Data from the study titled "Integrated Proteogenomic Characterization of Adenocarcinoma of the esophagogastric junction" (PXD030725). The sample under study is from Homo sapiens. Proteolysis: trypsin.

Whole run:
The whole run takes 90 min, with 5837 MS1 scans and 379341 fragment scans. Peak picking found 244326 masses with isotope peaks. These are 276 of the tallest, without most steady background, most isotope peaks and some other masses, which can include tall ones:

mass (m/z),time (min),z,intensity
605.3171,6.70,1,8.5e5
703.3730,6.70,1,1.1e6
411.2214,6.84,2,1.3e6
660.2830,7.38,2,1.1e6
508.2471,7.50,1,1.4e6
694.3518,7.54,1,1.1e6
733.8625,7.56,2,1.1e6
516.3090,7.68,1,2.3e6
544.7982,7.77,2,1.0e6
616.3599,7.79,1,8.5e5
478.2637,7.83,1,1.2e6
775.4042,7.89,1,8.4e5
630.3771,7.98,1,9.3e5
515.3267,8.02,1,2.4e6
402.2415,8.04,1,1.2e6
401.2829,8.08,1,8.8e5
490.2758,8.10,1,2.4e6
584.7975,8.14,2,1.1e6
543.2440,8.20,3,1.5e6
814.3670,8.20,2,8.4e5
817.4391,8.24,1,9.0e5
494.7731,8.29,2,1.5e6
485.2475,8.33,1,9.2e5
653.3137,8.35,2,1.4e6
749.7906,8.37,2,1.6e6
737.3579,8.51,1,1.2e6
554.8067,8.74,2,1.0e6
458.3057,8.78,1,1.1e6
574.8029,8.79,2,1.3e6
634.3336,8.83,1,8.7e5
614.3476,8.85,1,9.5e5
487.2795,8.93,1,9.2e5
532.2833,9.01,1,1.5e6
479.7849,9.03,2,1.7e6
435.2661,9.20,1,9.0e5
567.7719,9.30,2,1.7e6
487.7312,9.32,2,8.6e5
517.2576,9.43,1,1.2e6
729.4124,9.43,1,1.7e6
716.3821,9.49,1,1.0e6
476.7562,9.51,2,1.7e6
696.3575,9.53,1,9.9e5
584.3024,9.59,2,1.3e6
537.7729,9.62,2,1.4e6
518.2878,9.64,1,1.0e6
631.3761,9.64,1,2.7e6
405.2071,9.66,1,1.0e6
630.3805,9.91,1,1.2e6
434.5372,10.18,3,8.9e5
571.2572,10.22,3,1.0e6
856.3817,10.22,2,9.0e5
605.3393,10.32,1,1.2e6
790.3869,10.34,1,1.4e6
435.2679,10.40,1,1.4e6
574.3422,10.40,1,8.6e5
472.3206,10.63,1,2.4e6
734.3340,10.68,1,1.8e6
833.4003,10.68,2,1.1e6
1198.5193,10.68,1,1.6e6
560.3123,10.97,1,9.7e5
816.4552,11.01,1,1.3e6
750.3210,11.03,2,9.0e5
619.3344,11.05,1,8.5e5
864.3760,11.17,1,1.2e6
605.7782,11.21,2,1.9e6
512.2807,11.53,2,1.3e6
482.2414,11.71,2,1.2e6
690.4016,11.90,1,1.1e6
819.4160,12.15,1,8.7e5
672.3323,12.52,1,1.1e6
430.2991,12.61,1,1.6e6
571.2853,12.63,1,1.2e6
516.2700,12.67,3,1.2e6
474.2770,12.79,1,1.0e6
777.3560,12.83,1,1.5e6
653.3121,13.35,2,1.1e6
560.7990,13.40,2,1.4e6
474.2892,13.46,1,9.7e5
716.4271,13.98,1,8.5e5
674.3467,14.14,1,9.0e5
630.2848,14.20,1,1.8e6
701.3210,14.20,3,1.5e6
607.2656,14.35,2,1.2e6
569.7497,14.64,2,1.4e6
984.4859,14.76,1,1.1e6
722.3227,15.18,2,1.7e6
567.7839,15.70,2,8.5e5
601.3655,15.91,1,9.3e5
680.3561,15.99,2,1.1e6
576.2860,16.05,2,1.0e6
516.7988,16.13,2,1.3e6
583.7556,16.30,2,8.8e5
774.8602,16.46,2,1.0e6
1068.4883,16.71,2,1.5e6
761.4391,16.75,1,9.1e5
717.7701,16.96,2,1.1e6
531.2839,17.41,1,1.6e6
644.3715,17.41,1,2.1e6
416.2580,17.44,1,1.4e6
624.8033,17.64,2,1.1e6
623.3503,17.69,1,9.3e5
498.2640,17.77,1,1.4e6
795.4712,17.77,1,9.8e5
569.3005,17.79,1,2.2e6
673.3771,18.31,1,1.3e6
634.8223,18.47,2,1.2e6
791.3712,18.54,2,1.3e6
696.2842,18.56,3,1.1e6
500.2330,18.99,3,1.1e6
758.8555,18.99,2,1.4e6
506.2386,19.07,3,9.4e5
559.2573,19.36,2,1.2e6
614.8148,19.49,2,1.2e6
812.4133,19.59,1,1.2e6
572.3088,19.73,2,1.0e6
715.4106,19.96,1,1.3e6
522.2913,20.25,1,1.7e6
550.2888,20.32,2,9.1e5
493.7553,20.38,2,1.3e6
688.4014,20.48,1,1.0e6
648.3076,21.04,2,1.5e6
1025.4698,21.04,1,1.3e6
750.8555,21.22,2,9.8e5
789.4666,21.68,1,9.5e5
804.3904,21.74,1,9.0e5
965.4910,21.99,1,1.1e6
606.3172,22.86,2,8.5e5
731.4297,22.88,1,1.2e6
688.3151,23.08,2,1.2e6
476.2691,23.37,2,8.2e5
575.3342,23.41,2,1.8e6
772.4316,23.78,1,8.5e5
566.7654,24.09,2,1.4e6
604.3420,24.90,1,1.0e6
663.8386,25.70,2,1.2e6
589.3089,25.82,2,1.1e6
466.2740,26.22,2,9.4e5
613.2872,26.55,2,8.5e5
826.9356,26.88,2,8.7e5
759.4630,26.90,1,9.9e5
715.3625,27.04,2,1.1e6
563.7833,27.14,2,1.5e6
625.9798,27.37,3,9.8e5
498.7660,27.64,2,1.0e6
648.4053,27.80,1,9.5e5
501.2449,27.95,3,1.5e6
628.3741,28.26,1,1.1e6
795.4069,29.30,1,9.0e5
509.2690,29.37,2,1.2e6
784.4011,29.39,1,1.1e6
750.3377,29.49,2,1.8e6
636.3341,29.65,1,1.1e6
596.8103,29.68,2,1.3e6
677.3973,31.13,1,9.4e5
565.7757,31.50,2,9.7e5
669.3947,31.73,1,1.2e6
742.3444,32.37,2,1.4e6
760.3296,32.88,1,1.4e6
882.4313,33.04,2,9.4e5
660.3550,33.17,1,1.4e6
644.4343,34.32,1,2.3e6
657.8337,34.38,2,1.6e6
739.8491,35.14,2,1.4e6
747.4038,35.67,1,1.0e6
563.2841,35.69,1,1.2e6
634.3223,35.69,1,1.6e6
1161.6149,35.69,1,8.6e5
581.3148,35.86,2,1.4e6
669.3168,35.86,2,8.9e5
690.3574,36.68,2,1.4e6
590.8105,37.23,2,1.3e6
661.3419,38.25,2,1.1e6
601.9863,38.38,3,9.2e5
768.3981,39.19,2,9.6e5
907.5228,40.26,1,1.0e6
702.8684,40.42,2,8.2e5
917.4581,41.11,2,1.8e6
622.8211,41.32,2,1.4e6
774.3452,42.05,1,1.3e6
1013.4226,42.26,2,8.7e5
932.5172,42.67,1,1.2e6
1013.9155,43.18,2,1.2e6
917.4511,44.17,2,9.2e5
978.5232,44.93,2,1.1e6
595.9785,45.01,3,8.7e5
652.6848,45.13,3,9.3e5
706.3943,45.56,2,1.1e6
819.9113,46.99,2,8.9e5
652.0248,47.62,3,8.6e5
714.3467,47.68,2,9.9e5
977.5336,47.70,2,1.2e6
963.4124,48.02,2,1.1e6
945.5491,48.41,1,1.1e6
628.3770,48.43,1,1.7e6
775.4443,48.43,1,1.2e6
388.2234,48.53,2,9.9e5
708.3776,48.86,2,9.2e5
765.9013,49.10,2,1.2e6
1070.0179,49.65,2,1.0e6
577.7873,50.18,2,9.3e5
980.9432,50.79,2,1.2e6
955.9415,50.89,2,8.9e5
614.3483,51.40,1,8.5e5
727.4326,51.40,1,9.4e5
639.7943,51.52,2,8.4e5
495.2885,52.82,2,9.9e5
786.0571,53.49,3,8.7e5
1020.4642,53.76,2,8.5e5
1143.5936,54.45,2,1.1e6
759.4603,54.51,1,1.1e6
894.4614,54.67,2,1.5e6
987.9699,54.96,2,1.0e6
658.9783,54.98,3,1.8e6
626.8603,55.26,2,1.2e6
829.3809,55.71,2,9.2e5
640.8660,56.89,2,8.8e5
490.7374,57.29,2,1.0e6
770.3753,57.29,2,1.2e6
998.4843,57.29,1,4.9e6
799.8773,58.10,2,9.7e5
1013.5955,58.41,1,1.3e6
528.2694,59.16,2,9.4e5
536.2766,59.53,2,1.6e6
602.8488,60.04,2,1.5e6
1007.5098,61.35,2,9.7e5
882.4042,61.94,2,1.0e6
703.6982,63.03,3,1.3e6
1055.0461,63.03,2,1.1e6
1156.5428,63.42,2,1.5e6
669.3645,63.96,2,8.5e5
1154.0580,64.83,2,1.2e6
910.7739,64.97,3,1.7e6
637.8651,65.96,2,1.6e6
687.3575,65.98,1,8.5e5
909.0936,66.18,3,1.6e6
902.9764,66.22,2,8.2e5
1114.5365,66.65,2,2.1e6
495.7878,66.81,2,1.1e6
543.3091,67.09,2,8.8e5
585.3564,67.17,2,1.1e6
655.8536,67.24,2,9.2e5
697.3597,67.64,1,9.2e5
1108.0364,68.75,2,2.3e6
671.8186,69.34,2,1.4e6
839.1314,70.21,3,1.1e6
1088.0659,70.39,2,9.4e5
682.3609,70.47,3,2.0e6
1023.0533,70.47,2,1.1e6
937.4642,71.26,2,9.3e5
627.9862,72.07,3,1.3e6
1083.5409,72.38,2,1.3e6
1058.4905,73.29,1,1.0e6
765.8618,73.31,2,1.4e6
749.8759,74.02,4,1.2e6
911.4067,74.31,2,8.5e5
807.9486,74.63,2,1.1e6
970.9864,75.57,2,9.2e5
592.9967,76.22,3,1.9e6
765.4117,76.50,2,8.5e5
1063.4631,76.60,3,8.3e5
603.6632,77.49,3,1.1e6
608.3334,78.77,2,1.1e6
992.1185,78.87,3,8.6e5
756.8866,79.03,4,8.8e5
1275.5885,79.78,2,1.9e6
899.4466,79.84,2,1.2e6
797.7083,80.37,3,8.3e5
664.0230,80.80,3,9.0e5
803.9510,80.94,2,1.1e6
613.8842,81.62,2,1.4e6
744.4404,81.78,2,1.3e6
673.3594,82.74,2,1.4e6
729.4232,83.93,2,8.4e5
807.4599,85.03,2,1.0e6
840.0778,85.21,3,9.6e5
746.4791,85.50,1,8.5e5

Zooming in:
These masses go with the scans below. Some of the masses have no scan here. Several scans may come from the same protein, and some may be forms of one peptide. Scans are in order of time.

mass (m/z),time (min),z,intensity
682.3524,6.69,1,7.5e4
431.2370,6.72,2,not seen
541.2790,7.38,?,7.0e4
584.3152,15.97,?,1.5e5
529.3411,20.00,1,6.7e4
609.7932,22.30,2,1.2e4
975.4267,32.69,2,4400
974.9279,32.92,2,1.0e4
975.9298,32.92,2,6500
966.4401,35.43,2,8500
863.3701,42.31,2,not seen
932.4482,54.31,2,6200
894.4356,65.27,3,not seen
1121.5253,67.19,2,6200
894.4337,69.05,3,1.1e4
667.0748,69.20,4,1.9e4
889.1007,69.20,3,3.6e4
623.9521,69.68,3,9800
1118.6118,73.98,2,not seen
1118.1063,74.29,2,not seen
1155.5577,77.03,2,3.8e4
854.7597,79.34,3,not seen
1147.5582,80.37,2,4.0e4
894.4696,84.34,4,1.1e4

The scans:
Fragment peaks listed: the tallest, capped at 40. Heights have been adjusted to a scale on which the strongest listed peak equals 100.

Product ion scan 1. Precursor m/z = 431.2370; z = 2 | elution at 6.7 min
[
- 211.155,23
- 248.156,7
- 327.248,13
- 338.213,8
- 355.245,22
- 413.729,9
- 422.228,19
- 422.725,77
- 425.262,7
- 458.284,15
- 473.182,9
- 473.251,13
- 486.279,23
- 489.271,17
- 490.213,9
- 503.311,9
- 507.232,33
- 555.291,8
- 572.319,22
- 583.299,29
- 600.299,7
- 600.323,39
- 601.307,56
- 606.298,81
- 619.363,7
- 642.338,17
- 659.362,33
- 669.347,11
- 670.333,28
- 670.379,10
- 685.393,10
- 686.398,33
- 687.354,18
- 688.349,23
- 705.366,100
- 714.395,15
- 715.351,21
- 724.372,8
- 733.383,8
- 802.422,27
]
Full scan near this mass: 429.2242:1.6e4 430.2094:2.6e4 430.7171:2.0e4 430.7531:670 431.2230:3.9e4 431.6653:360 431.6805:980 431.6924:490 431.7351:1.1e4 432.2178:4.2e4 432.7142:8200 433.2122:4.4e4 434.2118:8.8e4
Top candidate: RVVMNSR [near certain, 99%]
Protein: Galectin-10 (CLC, Q05315) (or a close relative)
Annotation:
- 327.25: a3
- 338.21: b3-NH3
- 355.25: b3
- 422.23: parent-H2O²⁺
- 422.73: parent-NH3²⁺
- 458.28: a4
- 486.28: b4
- 507.23: y4
- 583.30: b5-NH3
- 600.32: b5
- 606.30: y5
- 659.36: a6
- 669.35: b6-H2O
- 670.33: b6-NH3
- 687.35: b6
- 688.35: y6-NH3
- 705.37: y6

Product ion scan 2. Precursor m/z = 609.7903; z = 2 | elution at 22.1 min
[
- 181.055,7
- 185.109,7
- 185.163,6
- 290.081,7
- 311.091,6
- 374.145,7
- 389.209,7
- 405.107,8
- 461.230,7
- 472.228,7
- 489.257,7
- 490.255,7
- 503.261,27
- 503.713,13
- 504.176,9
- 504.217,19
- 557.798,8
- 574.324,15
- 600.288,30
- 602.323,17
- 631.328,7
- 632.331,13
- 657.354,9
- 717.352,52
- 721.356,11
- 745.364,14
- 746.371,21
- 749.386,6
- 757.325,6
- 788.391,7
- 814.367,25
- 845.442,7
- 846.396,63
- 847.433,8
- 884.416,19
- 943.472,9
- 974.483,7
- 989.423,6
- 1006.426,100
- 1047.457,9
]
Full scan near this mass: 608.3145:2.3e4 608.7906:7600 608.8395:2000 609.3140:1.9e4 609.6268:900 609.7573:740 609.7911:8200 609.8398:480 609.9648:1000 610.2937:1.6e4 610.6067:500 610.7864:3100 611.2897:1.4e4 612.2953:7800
Top candidate: LVC[Carbamidomethyl]EDVNVDR [near certain, 99%]
Protein: Rap1 GTPase-activating protein 1 (RAP1GAP, P47736)
Annotation:
- 185.16: a2
- 290.08: internal C[Carbamidomethyl]E
- 389.21: y3
- 405.11: internal C[Carbamidomethyl]ED
- 503.26: y4
- 503.71: y8²⁺
- 504.18: internal VC[Carbamidomethyl]ED
- 602.32: y5
- 717.35: y6
- 846.40: y7
- 1006.43: y8

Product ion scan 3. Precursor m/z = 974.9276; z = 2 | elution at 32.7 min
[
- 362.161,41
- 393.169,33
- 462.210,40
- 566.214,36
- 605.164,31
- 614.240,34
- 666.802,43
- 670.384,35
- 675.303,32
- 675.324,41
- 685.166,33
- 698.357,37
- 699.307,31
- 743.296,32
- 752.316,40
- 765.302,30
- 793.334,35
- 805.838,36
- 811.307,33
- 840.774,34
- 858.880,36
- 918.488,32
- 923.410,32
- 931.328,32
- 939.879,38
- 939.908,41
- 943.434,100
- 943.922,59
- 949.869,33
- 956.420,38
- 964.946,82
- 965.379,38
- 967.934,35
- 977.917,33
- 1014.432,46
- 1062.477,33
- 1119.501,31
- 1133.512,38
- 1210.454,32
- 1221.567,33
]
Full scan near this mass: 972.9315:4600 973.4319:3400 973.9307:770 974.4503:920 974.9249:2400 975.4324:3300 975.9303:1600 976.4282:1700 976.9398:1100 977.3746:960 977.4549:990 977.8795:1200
Top candidate: YQVM[Oxidation]VN[Deamidated]GQSSYTFDHR [long shot, 30%]
Protein: Galectin-10 (CLC, Q05315), if the peptide is right
Annotation:
- 675.32: y5
- 752.32: b6

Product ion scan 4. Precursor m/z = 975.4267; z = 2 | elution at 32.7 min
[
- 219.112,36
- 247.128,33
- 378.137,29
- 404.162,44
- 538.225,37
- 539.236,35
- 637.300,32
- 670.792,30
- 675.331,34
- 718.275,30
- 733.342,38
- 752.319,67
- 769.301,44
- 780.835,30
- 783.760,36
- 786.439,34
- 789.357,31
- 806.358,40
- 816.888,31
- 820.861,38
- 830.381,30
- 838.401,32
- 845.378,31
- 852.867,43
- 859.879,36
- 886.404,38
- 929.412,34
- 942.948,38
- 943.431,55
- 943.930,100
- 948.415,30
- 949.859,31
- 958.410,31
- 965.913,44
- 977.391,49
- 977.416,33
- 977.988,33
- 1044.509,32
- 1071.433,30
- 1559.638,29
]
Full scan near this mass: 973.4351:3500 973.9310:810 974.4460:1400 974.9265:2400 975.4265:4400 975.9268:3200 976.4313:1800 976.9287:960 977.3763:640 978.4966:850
Top candidate: YQVM[Oxidation]VN[Deamidated]GQSSYTFDHR as its M+1 isotope [long shot, 25%]
Protein: Galectin-10 (CLC, Q05315), if the peptide is right
Annotation:
- 538.23: b4
- 637.30: b5
- 675.33: y5
- 752.32: b6
- 820.86: y14-NH3²⁺
- 965.91: parent-H2O²⁺

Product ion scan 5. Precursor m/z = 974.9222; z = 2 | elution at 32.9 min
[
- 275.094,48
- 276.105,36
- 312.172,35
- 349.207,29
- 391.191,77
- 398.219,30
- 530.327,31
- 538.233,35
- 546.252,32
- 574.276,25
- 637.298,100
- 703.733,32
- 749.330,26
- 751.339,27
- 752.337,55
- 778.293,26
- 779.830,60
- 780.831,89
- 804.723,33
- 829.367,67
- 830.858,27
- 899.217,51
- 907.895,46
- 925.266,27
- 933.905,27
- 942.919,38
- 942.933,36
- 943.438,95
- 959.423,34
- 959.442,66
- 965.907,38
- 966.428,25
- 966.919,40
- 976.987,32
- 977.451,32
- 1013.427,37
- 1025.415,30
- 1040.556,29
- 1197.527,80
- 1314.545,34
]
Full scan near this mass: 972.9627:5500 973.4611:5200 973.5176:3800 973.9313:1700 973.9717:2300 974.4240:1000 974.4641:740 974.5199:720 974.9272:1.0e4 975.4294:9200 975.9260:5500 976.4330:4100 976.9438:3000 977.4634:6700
Top candidate: YQVM[Oxidation]VN[Deamidated]GQSSYTFDHR [likely, 70%]
Protein: Galectin-10 (CLC, Q05315), if the peptide is right
Annotation:
- 312.17: y2
- 391.19: b3
- 538.23: b4
- 574.28: y4
- 637.30: b5
- 752.34: b6
- 779.83: y13²⁺
- 829.37: y14²⁺
- 942.93: parent-CH4SO²⁺
- 965.91: parent-H2O²⁺
- 966.43: parent-NH3²⁺
- 1197.53: y10

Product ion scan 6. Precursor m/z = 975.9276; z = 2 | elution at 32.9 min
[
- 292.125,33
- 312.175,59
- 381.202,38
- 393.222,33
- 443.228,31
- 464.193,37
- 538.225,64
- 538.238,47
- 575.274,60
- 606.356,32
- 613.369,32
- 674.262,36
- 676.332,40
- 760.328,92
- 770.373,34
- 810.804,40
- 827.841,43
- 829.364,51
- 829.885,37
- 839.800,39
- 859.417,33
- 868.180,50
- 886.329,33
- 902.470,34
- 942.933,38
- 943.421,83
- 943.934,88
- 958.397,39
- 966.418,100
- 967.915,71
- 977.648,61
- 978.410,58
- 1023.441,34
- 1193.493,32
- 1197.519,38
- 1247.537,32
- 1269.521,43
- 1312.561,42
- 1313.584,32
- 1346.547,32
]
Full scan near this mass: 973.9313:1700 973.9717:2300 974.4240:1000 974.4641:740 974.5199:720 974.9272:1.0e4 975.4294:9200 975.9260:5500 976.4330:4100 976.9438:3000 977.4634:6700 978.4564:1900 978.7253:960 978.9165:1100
Top candidate: YQVM[Oxidation]VN[Deamidated]GQSSYTFDHR as its M+2 isotope [likely, 75%]
Protein: Galectin-10 (CLC, Q05315), if the peptide is right
Annotation:
- 292.13: b2
- 312.18: y2
- 538.24: b4
- 829.36: y14²⁺
- 966.42: parent-NH3²⁺
- 1197.52: y10
- 1312.56: y11

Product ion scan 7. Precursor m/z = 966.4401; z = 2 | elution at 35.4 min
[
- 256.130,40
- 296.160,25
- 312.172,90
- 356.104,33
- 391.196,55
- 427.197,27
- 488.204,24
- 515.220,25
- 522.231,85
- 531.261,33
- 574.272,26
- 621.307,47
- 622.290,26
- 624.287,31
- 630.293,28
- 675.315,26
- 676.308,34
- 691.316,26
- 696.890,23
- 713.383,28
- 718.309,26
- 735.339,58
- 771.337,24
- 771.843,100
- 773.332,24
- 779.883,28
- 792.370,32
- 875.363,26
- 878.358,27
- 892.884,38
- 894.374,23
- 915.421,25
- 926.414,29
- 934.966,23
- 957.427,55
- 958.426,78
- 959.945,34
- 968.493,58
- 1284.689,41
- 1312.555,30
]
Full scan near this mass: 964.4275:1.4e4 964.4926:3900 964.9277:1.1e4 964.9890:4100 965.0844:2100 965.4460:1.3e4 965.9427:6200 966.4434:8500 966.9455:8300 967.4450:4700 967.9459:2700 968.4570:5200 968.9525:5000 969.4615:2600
Top candidate: YQVMVNGQSSYTFDHR [near certain, 99%]
Protein: Galectin-10 (CLC, Q05315)
Annotation:
- 312.17: y2
- 391.20: b3
- 427.20: y3
- 522.23: b4
- 574.27: y4
- 621.31: b5
- 675.32: y5
- 718.31: b6-NH3
- 735.34: b6
- 771.34: y13²⁺
- 792.37: b7
- 957.43: parent-H2O²⁺

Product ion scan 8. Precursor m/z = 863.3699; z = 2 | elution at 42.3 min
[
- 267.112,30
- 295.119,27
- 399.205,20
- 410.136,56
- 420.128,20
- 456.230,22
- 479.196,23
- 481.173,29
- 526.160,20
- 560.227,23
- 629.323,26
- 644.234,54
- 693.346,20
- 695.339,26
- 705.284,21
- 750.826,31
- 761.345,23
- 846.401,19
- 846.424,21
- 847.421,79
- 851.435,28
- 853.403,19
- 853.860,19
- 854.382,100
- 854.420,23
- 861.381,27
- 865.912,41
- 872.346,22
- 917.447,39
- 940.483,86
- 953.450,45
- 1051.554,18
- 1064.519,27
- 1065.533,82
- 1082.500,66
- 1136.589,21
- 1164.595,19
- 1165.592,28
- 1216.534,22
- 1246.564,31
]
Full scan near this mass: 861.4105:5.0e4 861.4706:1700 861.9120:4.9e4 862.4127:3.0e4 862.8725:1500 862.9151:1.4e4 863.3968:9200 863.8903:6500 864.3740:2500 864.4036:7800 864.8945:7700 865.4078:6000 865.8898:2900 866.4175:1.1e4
Top candidate: YMDAYEVSNTEFEK [very likely, 90%]
Protein: Formylglycine-generating enzyme (SUMF1, Q8NBK3)
Annotation:
- 267.11: a2
- 410.14: b3
- 481.17: b4
- 644.23: b5
- 854.38: y7
- 872.35: b7
- 953.45: y8
- 1082.50: y9

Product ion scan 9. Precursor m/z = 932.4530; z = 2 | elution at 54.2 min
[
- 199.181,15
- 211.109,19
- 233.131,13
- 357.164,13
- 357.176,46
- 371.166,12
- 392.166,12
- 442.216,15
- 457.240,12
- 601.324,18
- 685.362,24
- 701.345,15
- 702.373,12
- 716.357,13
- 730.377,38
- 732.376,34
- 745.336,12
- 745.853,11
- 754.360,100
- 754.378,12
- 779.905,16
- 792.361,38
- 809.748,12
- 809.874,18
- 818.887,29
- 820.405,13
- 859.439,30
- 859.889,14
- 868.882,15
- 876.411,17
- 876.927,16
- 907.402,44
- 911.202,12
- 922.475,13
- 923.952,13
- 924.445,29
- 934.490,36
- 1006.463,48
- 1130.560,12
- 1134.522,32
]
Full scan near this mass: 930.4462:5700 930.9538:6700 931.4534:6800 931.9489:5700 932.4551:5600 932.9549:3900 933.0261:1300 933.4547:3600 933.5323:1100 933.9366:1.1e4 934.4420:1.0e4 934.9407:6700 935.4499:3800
Top candidate: LNEPYLQVDFHTEMK [likely, 80%]
Protein: Galectin-10 (CLC, Q05315), if the peptide is right
Annotation:
- 211.11: b2-NH3
- 357.18: b3
- 716.36: internal PYLQVD
- 730.38: b6
- 745.85: y12-NH3²⁺
- 754.36: y12²⁺
- 792.36: y6
- 809.87: y13-H2O²⁺
- 818.89: y13²⁺
- 907.40: y7
- 923.95: parent-NH3²⁺
- 1006.46: y8
- 1134.52: y9

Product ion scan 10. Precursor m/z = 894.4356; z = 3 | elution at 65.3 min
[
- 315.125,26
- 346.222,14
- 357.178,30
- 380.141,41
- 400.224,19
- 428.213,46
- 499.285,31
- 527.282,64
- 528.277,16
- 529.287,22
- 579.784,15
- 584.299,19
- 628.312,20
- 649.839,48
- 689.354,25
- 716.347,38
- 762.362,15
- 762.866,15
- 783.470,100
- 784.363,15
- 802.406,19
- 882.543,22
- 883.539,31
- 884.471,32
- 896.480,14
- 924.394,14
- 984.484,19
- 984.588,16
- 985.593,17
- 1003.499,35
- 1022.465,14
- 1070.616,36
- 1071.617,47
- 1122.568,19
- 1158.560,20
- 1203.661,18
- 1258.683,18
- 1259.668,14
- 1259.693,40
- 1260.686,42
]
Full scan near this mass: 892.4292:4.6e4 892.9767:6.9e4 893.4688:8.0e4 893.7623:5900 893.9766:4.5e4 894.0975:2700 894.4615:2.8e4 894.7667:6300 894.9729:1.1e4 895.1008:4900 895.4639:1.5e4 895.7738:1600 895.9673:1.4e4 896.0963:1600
Top candidate: GRPLAC[Carbamidomethyl]FLNEPYLQVDFHTEM[Oxidation]K [toss-up, 60%]
Protein: Galectin-10 (CLC, Q05315), if the peptide is right
Annotation:
- 579.78: b10²⁺
- 628.31: b11²⁺
- 762.36: y12²⁺
- 762.87: y12²⁺ M+1
- 802.41: b7
- 1022.47: y8
- 1158.56: b10

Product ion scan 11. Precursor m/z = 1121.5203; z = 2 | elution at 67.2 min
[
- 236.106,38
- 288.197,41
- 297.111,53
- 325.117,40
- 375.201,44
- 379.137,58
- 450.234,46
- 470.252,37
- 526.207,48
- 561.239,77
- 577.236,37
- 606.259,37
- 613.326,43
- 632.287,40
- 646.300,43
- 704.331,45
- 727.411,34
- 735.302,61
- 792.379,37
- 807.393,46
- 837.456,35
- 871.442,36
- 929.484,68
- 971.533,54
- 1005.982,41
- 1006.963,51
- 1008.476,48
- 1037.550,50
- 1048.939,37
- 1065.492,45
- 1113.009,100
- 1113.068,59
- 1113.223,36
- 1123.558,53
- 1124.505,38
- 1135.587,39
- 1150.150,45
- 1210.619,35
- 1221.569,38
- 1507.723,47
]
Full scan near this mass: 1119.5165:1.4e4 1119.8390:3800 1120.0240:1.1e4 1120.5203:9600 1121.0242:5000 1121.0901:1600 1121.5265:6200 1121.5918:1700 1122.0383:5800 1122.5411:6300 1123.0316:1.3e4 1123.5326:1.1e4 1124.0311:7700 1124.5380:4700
Top candidate: unknown

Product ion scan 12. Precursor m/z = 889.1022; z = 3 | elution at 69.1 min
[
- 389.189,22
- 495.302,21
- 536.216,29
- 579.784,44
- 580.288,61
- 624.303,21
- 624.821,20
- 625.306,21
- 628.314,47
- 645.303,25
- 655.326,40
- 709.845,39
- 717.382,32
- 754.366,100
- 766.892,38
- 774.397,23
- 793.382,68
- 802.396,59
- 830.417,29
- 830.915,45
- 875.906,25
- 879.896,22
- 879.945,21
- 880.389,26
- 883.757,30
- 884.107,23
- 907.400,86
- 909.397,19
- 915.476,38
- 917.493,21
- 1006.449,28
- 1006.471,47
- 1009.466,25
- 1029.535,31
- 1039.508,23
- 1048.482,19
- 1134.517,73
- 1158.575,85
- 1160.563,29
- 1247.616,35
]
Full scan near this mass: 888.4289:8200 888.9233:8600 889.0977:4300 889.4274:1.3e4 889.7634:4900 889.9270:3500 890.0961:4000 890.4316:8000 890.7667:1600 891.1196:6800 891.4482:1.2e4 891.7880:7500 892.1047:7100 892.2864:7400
Top candidate: GRPLAC[Carbamidomethyl]FLNEPYLQVDFHTEMK [near certain, 99%]
Protein: Galectin-10 (CLC, Q05315)
Annotation:
- 389.19: y3-H2O
- 495.30: b5
- 579.78: b10²⁺
- 580.29: b10²⁺ M+1
- 624.30: y10²⁺
- 628.31: b11²⁺
- 645.30: y5
- 655.33: b6
- 709.85: b12²⁺
- 754.37: y12²⁺
- 802.40: b7
- 830.42: b14²⁺
- 830.92: b14²⁺ M+1
- 875.91: y14²⁺
- 879.95: b15²⁺
- 907.40: y7
- 915.48: b8
- 1006.47: y8
- 1029.54: b9
- 1134.52: y9
- 1158.58: b10
- 1247.62: y10

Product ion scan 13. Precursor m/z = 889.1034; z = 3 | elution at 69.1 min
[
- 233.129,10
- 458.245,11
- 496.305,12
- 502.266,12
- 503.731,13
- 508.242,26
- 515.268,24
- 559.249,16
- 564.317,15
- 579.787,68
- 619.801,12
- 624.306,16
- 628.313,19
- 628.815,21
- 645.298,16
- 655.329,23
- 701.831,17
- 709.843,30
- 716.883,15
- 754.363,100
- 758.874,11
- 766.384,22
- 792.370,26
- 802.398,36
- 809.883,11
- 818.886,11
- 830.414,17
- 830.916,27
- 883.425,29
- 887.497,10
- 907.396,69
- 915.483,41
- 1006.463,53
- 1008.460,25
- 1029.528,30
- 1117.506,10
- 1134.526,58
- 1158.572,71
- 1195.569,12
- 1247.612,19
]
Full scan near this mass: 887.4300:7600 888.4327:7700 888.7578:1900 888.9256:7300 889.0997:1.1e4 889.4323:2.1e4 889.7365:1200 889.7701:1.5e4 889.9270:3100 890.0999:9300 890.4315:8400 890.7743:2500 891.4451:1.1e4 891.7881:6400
The same precursor as scan 12 and at about the same time. Shared peaks include scan 12's b14²⁺, y5, y7, y8, y9, y10, y10²⁺ and y12²⁺.
Top candidate: GRPLAC[Carbamidomethyl]FLNEPYLQVDFHTEMK [near certain, 99%]
Protein: Galectin-10 (CLC, Q05315)
Annotation:
- 458.25: b8²⁺
- 502.27: internal PYLQ
- 503.73: y8²⁺
- 508.24: y4
- 515.27: b9²⁺
- 559.25: y9-NH3²⁺
- 579.79: b10²⁺
- 619.80: b11-NH3²⁺
- 624.31: y10²⁺
- 628.31: b11²⁺
- 628.82: b11²⁺ M+1
- 645.30: y5
- 655.33: b6
- 709.84: b12²⁺
- 754.36: y12²⁺
- 766.38: b13²⁺
- 792.37: y6
- 802.40: b7
- 809.88: y13-H2O²⁺
- 818.89: y13²⁺
- 830.41: b14²⁺
- 830.92: b14²⁺ M+1
- 883.43: parent-NH3³⁺
- 907.40: y7
- 915.48: b8
- 1006.46: y8
- 1029.53: b9
- 1117.51: y9-NH3
- 1134.53: y9
- 1158.57: b10
- 1247.61: y10

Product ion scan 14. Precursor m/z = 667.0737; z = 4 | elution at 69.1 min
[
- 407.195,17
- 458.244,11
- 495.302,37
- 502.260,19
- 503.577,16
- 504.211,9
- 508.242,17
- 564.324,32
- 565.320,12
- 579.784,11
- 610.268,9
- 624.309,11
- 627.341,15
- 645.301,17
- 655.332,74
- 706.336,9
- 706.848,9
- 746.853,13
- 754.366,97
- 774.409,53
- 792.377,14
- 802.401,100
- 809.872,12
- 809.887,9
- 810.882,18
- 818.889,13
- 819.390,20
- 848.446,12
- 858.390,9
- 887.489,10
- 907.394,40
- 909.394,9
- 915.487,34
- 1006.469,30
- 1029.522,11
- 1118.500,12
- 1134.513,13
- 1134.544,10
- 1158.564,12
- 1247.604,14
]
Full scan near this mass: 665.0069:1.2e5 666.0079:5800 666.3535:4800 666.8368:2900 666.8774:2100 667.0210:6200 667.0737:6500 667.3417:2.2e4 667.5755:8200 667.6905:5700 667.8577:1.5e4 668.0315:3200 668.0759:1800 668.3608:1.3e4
The same neutral mass as scan 12, in a different charge state and at about the same time. Shared peaks include that scan's b10²⁺, y5, y7, y8, y9, y10, y10²⁺ and y12²⁺.
Top candidate: GRPLAC[Carbamidomethyl]FLNEPYLQVDFHTEMK [near certain, 99%]
Protein: Galectin-10 (CLC, Q05315)
Annotation:
- 407.20: y3
- 458.24: b8²⁺
- 495.30: b5
- 504.21: internal NEPY
- 508.24: y4
- 579.78: b10²⁺
- 624.31: y10²⁺
- 627.34: a6
- 645.30: y5
- 655.33: b6
- 754.37: y12²⁺
- 774.41: a7
- 792.38: y6
- 802.40: b7
- 809.89: y13-H2O²⁺
- 818.89: y13²⁺
- 819.39: y13²⁺ M+1
- 887.49: a8
- 907.39: y7
- 915.49: b8
- 1006.47: y8
- 1029.52: b9
- 1134.51: y9
- 1158.56: b10
- 1247.60: y10

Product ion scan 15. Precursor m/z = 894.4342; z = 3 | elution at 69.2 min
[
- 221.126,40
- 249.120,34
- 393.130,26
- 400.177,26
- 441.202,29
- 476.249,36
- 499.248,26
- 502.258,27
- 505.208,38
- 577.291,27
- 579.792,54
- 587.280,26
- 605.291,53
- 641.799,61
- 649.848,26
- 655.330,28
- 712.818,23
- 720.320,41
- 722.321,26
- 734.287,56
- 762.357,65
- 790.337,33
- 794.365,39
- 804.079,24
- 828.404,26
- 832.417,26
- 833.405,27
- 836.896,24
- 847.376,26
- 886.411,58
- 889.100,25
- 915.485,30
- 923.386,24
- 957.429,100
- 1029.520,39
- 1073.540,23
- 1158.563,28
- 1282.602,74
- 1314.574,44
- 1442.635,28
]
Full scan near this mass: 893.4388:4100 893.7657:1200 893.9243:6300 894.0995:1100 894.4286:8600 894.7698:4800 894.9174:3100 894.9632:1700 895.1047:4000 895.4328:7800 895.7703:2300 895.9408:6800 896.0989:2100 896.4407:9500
Relative to scan 13, the neutral mass is about 15.99 Da heavier. The peaks in common include that scan's b6, b8, b9, b10 and b10²⁺. Moved by the same mass, divided by the ion's charge: scan 13's y7 to 923.39, y12²⁺ to 762.36.
Top candidate: GRPLAC[Carbamidomethyl]FLNEPYLQVDFHTEM[Oxidation]K [toss-up, 60%]
Protein: Galectin-10 (CLC, Q05315), if the peptide is right
Annotation:
- 579.79: b10²⁺
- 655.33: b6
- 762.36: y12²⁺
- 915.49: b8
- 923.39: y7
- 1029.52: b9
- 1158.56: b10

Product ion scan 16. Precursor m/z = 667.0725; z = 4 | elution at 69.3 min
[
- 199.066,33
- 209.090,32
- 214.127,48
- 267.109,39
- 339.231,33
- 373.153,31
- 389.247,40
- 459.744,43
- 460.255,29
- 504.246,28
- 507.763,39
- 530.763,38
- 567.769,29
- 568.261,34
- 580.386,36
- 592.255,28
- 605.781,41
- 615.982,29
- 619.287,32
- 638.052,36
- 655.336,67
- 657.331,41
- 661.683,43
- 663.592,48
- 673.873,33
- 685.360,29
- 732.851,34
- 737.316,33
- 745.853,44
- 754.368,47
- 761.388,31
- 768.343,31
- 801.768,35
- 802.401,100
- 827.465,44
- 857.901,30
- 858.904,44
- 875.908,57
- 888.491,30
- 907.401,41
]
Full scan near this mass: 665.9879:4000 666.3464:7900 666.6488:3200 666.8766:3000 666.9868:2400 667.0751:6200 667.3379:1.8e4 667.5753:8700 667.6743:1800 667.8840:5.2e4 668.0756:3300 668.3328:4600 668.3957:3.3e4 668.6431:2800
The same precursor as scan 14 and at about the same time. Recurring here: scan 14's b6, b7, y7 and y12²⁺.
Top candidate: GRPLAC[Carbamidomethyl]FLNEPYLQVDFHTEMK [very likely, 90%]
Protein: Galectin-10 (CLC, Q05315)
Annotation:
- 214.13: b2
- 504.25: internal FLNE
- 567.77: y9²⁺
- 655.34: b6
- 745.85: y12-NH3²⁺
- 754.37: y12²⁺
- 802.40: b7
- 875.91: y14²⁺
- 907.40: y7

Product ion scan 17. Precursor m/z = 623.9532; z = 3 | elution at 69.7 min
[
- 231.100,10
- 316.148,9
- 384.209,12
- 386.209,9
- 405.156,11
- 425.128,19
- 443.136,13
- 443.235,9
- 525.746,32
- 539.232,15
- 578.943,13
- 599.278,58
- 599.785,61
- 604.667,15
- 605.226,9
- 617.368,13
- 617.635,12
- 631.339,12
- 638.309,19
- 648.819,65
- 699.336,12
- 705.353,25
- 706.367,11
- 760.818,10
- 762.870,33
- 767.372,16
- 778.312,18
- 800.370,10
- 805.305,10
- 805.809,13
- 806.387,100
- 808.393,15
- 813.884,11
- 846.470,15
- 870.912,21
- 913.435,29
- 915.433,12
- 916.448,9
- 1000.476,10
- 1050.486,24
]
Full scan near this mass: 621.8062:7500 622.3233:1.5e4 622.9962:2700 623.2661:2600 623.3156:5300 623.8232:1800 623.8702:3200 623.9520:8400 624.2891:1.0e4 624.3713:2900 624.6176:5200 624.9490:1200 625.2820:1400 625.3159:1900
Top candidate: EESDIVFHFQVC[Carbamidomethyl]FGR [near certain, 99%]
Protein: Galectin-10 (CLC, Q05315)
Annotation:
- 231.10: a2
- 316.15: internal SDI
- 443.14: b4-H2O
- 525.75: y8²⁺
- 539.23: y4
- 599.28: y9²⁺
- 599.79: y9²⁺ M+1
- 638.31: y5
- 648.82: y10²⁺
- 705.35: y11²⁺
- 762.87: y12²⁺
- 806.39: y13²⁺
- 870.91: y14²⁺
- 913.44: y7
- 1050.49: y8

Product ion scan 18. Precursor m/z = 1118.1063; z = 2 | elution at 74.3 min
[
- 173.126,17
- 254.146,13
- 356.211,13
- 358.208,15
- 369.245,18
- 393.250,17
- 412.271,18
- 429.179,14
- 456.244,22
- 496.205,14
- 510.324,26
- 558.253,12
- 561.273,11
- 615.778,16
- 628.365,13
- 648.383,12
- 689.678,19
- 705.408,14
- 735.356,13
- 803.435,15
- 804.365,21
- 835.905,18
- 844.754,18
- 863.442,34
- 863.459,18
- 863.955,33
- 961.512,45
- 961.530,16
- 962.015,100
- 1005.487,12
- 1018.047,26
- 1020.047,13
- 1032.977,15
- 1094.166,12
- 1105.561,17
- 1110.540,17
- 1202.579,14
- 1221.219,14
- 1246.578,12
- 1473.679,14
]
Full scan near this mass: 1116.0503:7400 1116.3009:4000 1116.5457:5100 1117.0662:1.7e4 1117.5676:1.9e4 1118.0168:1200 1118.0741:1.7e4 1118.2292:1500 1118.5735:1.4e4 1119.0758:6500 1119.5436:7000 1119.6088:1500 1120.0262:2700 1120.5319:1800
Top candidate: SLLPVPYTEAASLSTGSTVTIK [toss-up, 60%]
Protein: Galectin-10 (CLC, Q05315), if the peptide is right
Annotation:
- 173.13: a2
- 393.25: b4-H2O
- 510.32: b5
- 648.38: y6
- 705.41: y7
- 863.44: y17²⁺
- 961.51: y19²⁺
- 962.02: y19²⁺ M+1
- 1018.05: y20²⁺

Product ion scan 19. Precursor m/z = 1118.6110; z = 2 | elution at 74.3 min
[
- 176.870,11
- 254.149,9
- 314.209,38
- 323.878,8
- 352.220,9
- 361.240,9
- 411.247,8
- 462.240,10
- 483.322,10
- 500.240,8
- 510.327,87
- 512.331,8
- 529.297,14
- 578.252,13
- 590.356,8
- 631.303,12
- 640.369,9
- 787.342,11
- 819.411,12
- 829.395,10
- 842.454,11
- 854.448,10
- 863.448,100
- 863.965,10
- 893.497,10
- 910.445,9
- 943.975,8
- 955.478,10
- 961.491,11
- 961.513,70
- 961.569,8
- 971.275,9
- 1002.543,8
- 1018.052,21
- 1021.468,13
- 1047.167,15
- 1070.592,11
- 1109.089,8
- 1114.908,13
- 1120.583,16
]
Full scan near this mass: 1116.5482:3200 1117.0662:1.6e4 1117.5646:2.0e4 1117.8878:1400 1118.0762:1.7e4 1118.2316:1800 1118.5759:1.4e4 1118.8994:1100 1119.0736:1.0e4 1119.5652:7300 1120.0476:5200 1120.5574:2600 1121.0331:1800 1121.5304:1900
Top candidate: SLLPVPYTEAASLSTGSTVTIK as its M+1 isotope [toss-up, 60%]
Protein: Galectin-10 (CLC, Q05315), if the peptide is right
Annotation:
- 314.21: b3
- 361.24: y3
- 510.33: b5
- 854.45: y17-H2O²⁺
- 863.45: y17²⁺
- 893.50: y9
- 961.51: y19²⁺
- 1018.05: y20²⁺
- 1109.09: parent-H2O²⁺

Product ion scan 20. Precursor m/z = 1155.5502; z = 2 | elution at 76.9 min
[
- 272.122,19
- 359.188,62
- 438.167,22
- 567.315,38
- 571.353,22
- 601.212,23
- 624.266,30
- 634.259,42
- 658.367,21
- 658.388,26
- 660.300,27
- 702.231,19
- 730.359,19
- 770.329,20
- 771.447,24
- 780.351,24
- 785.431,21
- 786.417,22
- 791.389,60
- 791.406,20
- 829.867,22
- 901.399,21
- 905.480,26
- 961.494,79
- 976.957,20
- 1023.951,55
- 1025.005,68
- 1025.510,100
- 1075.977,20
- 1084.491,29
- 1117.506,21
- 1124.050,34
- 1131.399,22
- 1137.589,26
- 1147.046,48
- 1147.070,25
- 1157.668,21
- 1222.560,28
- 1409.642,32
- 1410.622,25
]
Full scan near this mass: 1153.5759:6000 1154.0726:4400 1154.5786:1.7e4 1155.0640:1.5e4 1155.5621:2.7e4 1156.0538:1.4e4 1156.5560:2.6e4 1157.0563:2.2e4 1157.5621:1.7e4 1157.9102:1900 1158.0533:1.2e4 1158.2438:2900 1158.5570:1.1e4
Top candidate: NM[Oxidation]PFQDGQEFELSISVLPDK [very likely, 90%]
Protein: Galectin-10 (CLC, Q05315)
Annotation:
- 359.19: y3
- 571.35: y5
- 634.26: b5
- 658.37: y6
- 771.45: y7
- 1025.01: y18²⁺
- 1025.51: y18²⁺ M+1
- 1147.05: parent-NH3²⁺

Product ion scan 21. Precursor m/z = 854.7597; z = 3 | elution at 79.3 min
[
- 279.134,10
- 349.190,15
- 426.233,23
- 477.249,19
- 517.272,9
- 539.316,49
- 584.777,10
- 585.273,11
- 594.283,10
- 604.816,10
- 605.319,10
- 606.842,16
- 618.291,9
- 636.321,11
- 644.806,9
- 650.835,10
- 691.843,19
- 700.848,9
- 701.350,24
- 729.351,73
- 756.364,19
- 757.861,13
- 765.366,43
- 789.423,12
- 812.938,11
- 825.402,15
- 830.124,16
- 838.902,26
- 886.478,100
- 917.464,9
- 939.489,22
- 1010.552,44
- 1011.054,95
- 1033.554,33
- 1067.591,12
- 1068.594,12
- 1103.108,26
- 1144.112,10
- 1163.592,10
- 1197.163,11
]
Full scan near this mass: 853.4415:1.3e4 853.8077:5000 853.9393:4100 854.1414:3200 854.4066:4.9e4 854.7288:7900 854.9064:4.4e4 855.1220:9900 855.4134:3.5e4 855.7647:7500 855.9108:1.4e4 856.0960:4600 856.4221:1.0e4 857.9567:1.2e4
Top candidate: TYHDVIPISC[Carbamidomethyl]LTEFPNVVQMAK [very likely, 90%]
Protein: Rap1 GTPase-activating protein 1 (RAP1GAP, P47736)
Annotation:
- 349.19: y3
- 477.25: y4
- 517.27: y9²⁺
- 584.78: b10-H2O²⁺
- 585.27: b10-H2O²⁺ M+1
- 691.84: b12-H2O²⁺
- 700.85: b12²⁺
- 729.35: b6
- 756.36: b13-H2O²⁺
- 765.37: b13²⁺
- 789.42: y7
- 838.90: b14²⁺
- 886.48: y8
- 917.46: y16²⁺
- 939.49: b8
- 1033.55: y9

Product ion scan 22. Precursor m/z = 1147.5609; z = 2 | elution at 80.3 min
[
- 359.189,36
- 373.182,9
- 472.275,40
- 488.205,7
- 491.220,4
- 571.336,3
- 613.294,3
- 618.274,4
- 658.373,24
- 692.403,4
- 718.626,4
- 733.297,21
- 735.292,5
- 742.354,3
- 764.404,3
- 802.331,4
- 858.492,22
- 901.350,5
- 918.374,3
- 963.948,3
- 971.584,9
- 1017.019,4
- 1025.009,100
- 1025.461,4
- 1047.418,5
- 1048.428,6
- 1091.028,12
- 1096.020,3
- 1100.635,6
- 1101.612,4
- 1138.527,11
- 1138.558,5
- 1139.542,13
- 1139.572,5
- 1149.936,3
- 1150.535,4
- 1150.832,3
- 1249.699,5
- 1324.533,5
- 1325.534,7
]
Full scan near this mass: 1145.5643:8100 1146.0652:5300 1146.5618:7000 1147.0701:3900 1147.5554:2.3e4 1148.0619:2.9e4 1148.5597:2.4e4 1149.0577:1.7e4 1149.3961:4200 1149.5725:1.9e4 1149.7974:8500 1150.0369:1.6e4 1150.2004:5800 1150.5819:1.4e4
Against scan 20, this peptide measures about 15.98 Da lighter. Shared peaks include that scan's y3, y6 and y18²⁺. Shifted by that mass: that scan's b5 to 618.27.
Top candidate: NMPFQDGQEFELSISVLPDK [near certain, 99%]
Protein: Galectin-10 (CLC, Q05315)
Annotation:
- 359.19: y3
- 472.28: y4
- 571.34: y5
- 618.27: b5
- 658.37: y6
- 733.30: b6
- 858.49: y8
- 901.35: b8-NH3
- 918.37: b8
- 971.58: y9
- 1025.01: y18²⁺
- 1047.42: b9
- 1048.43: b9 M+1
- 1138.56: parent-H2O²⁺

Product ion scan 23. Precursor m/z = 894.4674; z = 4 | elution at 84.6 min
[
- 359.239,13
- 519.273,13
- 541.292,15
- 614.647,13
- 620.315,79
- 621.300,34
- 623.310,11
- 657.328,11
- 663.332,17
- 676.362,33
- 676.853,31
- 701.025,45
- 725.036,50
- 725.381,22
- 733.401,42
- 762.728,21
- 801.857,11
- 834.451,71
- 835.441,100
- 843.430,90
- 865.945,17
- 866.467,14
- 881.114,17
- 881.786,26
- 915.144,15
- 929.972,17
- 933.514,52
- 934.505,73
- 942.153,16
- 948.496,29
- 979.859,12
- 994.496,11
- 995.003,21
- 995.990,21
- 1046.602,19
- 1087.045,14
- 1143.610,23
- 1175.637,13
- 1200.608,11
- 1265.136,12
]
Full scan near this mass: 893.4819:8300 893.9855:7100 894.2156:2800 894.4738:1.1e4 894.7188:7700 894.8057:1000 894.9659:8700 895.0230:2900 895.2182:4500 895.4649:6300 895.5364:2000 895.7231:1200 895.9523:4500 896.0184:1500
Top candidate: no confident match
Seems to contain ions of: SGNTFRPEVHLLPPPSEELALNELVTLTC[Carbamidomethyl]LAR/4 at m/z 894.22, with y3 359.24, y4 519.27, y5 620.32, y6 733.40, y7 834.45, y8 933.51, y9 1046.60

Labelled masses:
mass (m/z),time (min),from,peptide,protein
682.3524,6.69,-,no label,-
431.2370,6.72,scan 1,RVVMNSR,CLC (or a close relative)
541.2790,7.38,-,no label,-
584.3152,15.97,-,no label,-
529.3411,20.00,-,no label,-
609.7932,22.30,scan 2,LVC[Carbamidomethyl]EDVNVDR,RAP1GAP
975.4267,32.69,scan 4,YQVM[Oxidation]VN[Deamidated]GQSSYTFDHR as its M+1 isotope (only a guess),"CLC, if the peptide is right"
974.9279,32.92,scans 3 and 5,YQVM[Oxidation]VN[Deamidated]GQSSYTFDHR (uncertain),"CLC, if the peptide is right"
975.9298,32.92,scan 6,YQVM[Oxidation]VN[Deamidated]GQSSYTFDHR as its M+2 isotope (uncertain),"CLC, if the peptide is right"
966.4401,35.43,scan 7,YQVMVNGQSSYTFDHR,CLC
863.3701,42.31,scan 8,YMDAYEVSNTEFEK,SUMF1
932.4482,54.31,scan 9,LNEPYLQVDFHTEMK (uncertain),"CLC, if the peptide is right"
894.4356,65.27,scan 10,GRPLAC[Carbamidomethyl]FLNEPYLQVDFHTEM[Oxidation]K (uncertain),"CLC, if the peptide is right"
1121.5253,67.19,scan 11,no label,-
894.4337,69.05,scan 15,GRPLAC[Carbamidomethyl]FLNEPYLQVDFHTEM[Oxidation]K (uncertain),"CLC, if the peptide is right"
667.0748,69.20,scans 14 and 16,GRPLAC[Carbamidomethyl]FLNEPYLQVDFHTEMK,CLC
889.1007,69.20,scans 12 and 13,GRPLAC[Carbamidomethyl]FLNEPYLQVDFHTEMK,CLC
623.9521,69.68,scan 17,EESDIVFHFQVC[Carbamidomethyl]FGR,CLC
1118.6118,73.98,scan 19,SLLPVPYTEAASLSTGSTVTIK as its M+1 isotope (uncertain),"CLC, if the peptide is right"
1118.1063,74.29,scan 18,SLLPVPYTEAASLSTGSTVTIK (uncertain),"CLC, if the peptide is right"
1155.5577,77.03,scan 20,NM[Oxidation]PFQDGQEFELSISVLPDK,CLC
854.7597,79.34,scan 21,TYHDVIPISC[Carbamidomethyl]LTEFPNVVQMAK,RAP1GAP
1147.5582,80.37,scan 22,NMPFQDGQEFELSISVLPDK,CLC
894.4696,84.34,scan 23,no label,-

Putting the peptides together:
- Scans 1, 7, 12, 13, 14, 16, 17, 20 and 22: 5 peptides of Galectin-10 (CLC, Q05315). These scans cover residues 24-67 and 80-115 of its 142 residues. 1 of the peptides could also come from a close relative. Scans 3, 4, 5, 6, 9, 10, 15, 18 and 19 may belong here too.
- Scans 2 and 21: 2 peptides of Rap1 GTPase-activating protein 1 (RAP1GAP, P47736). These scans cover residues 137-168 of its 663 residues.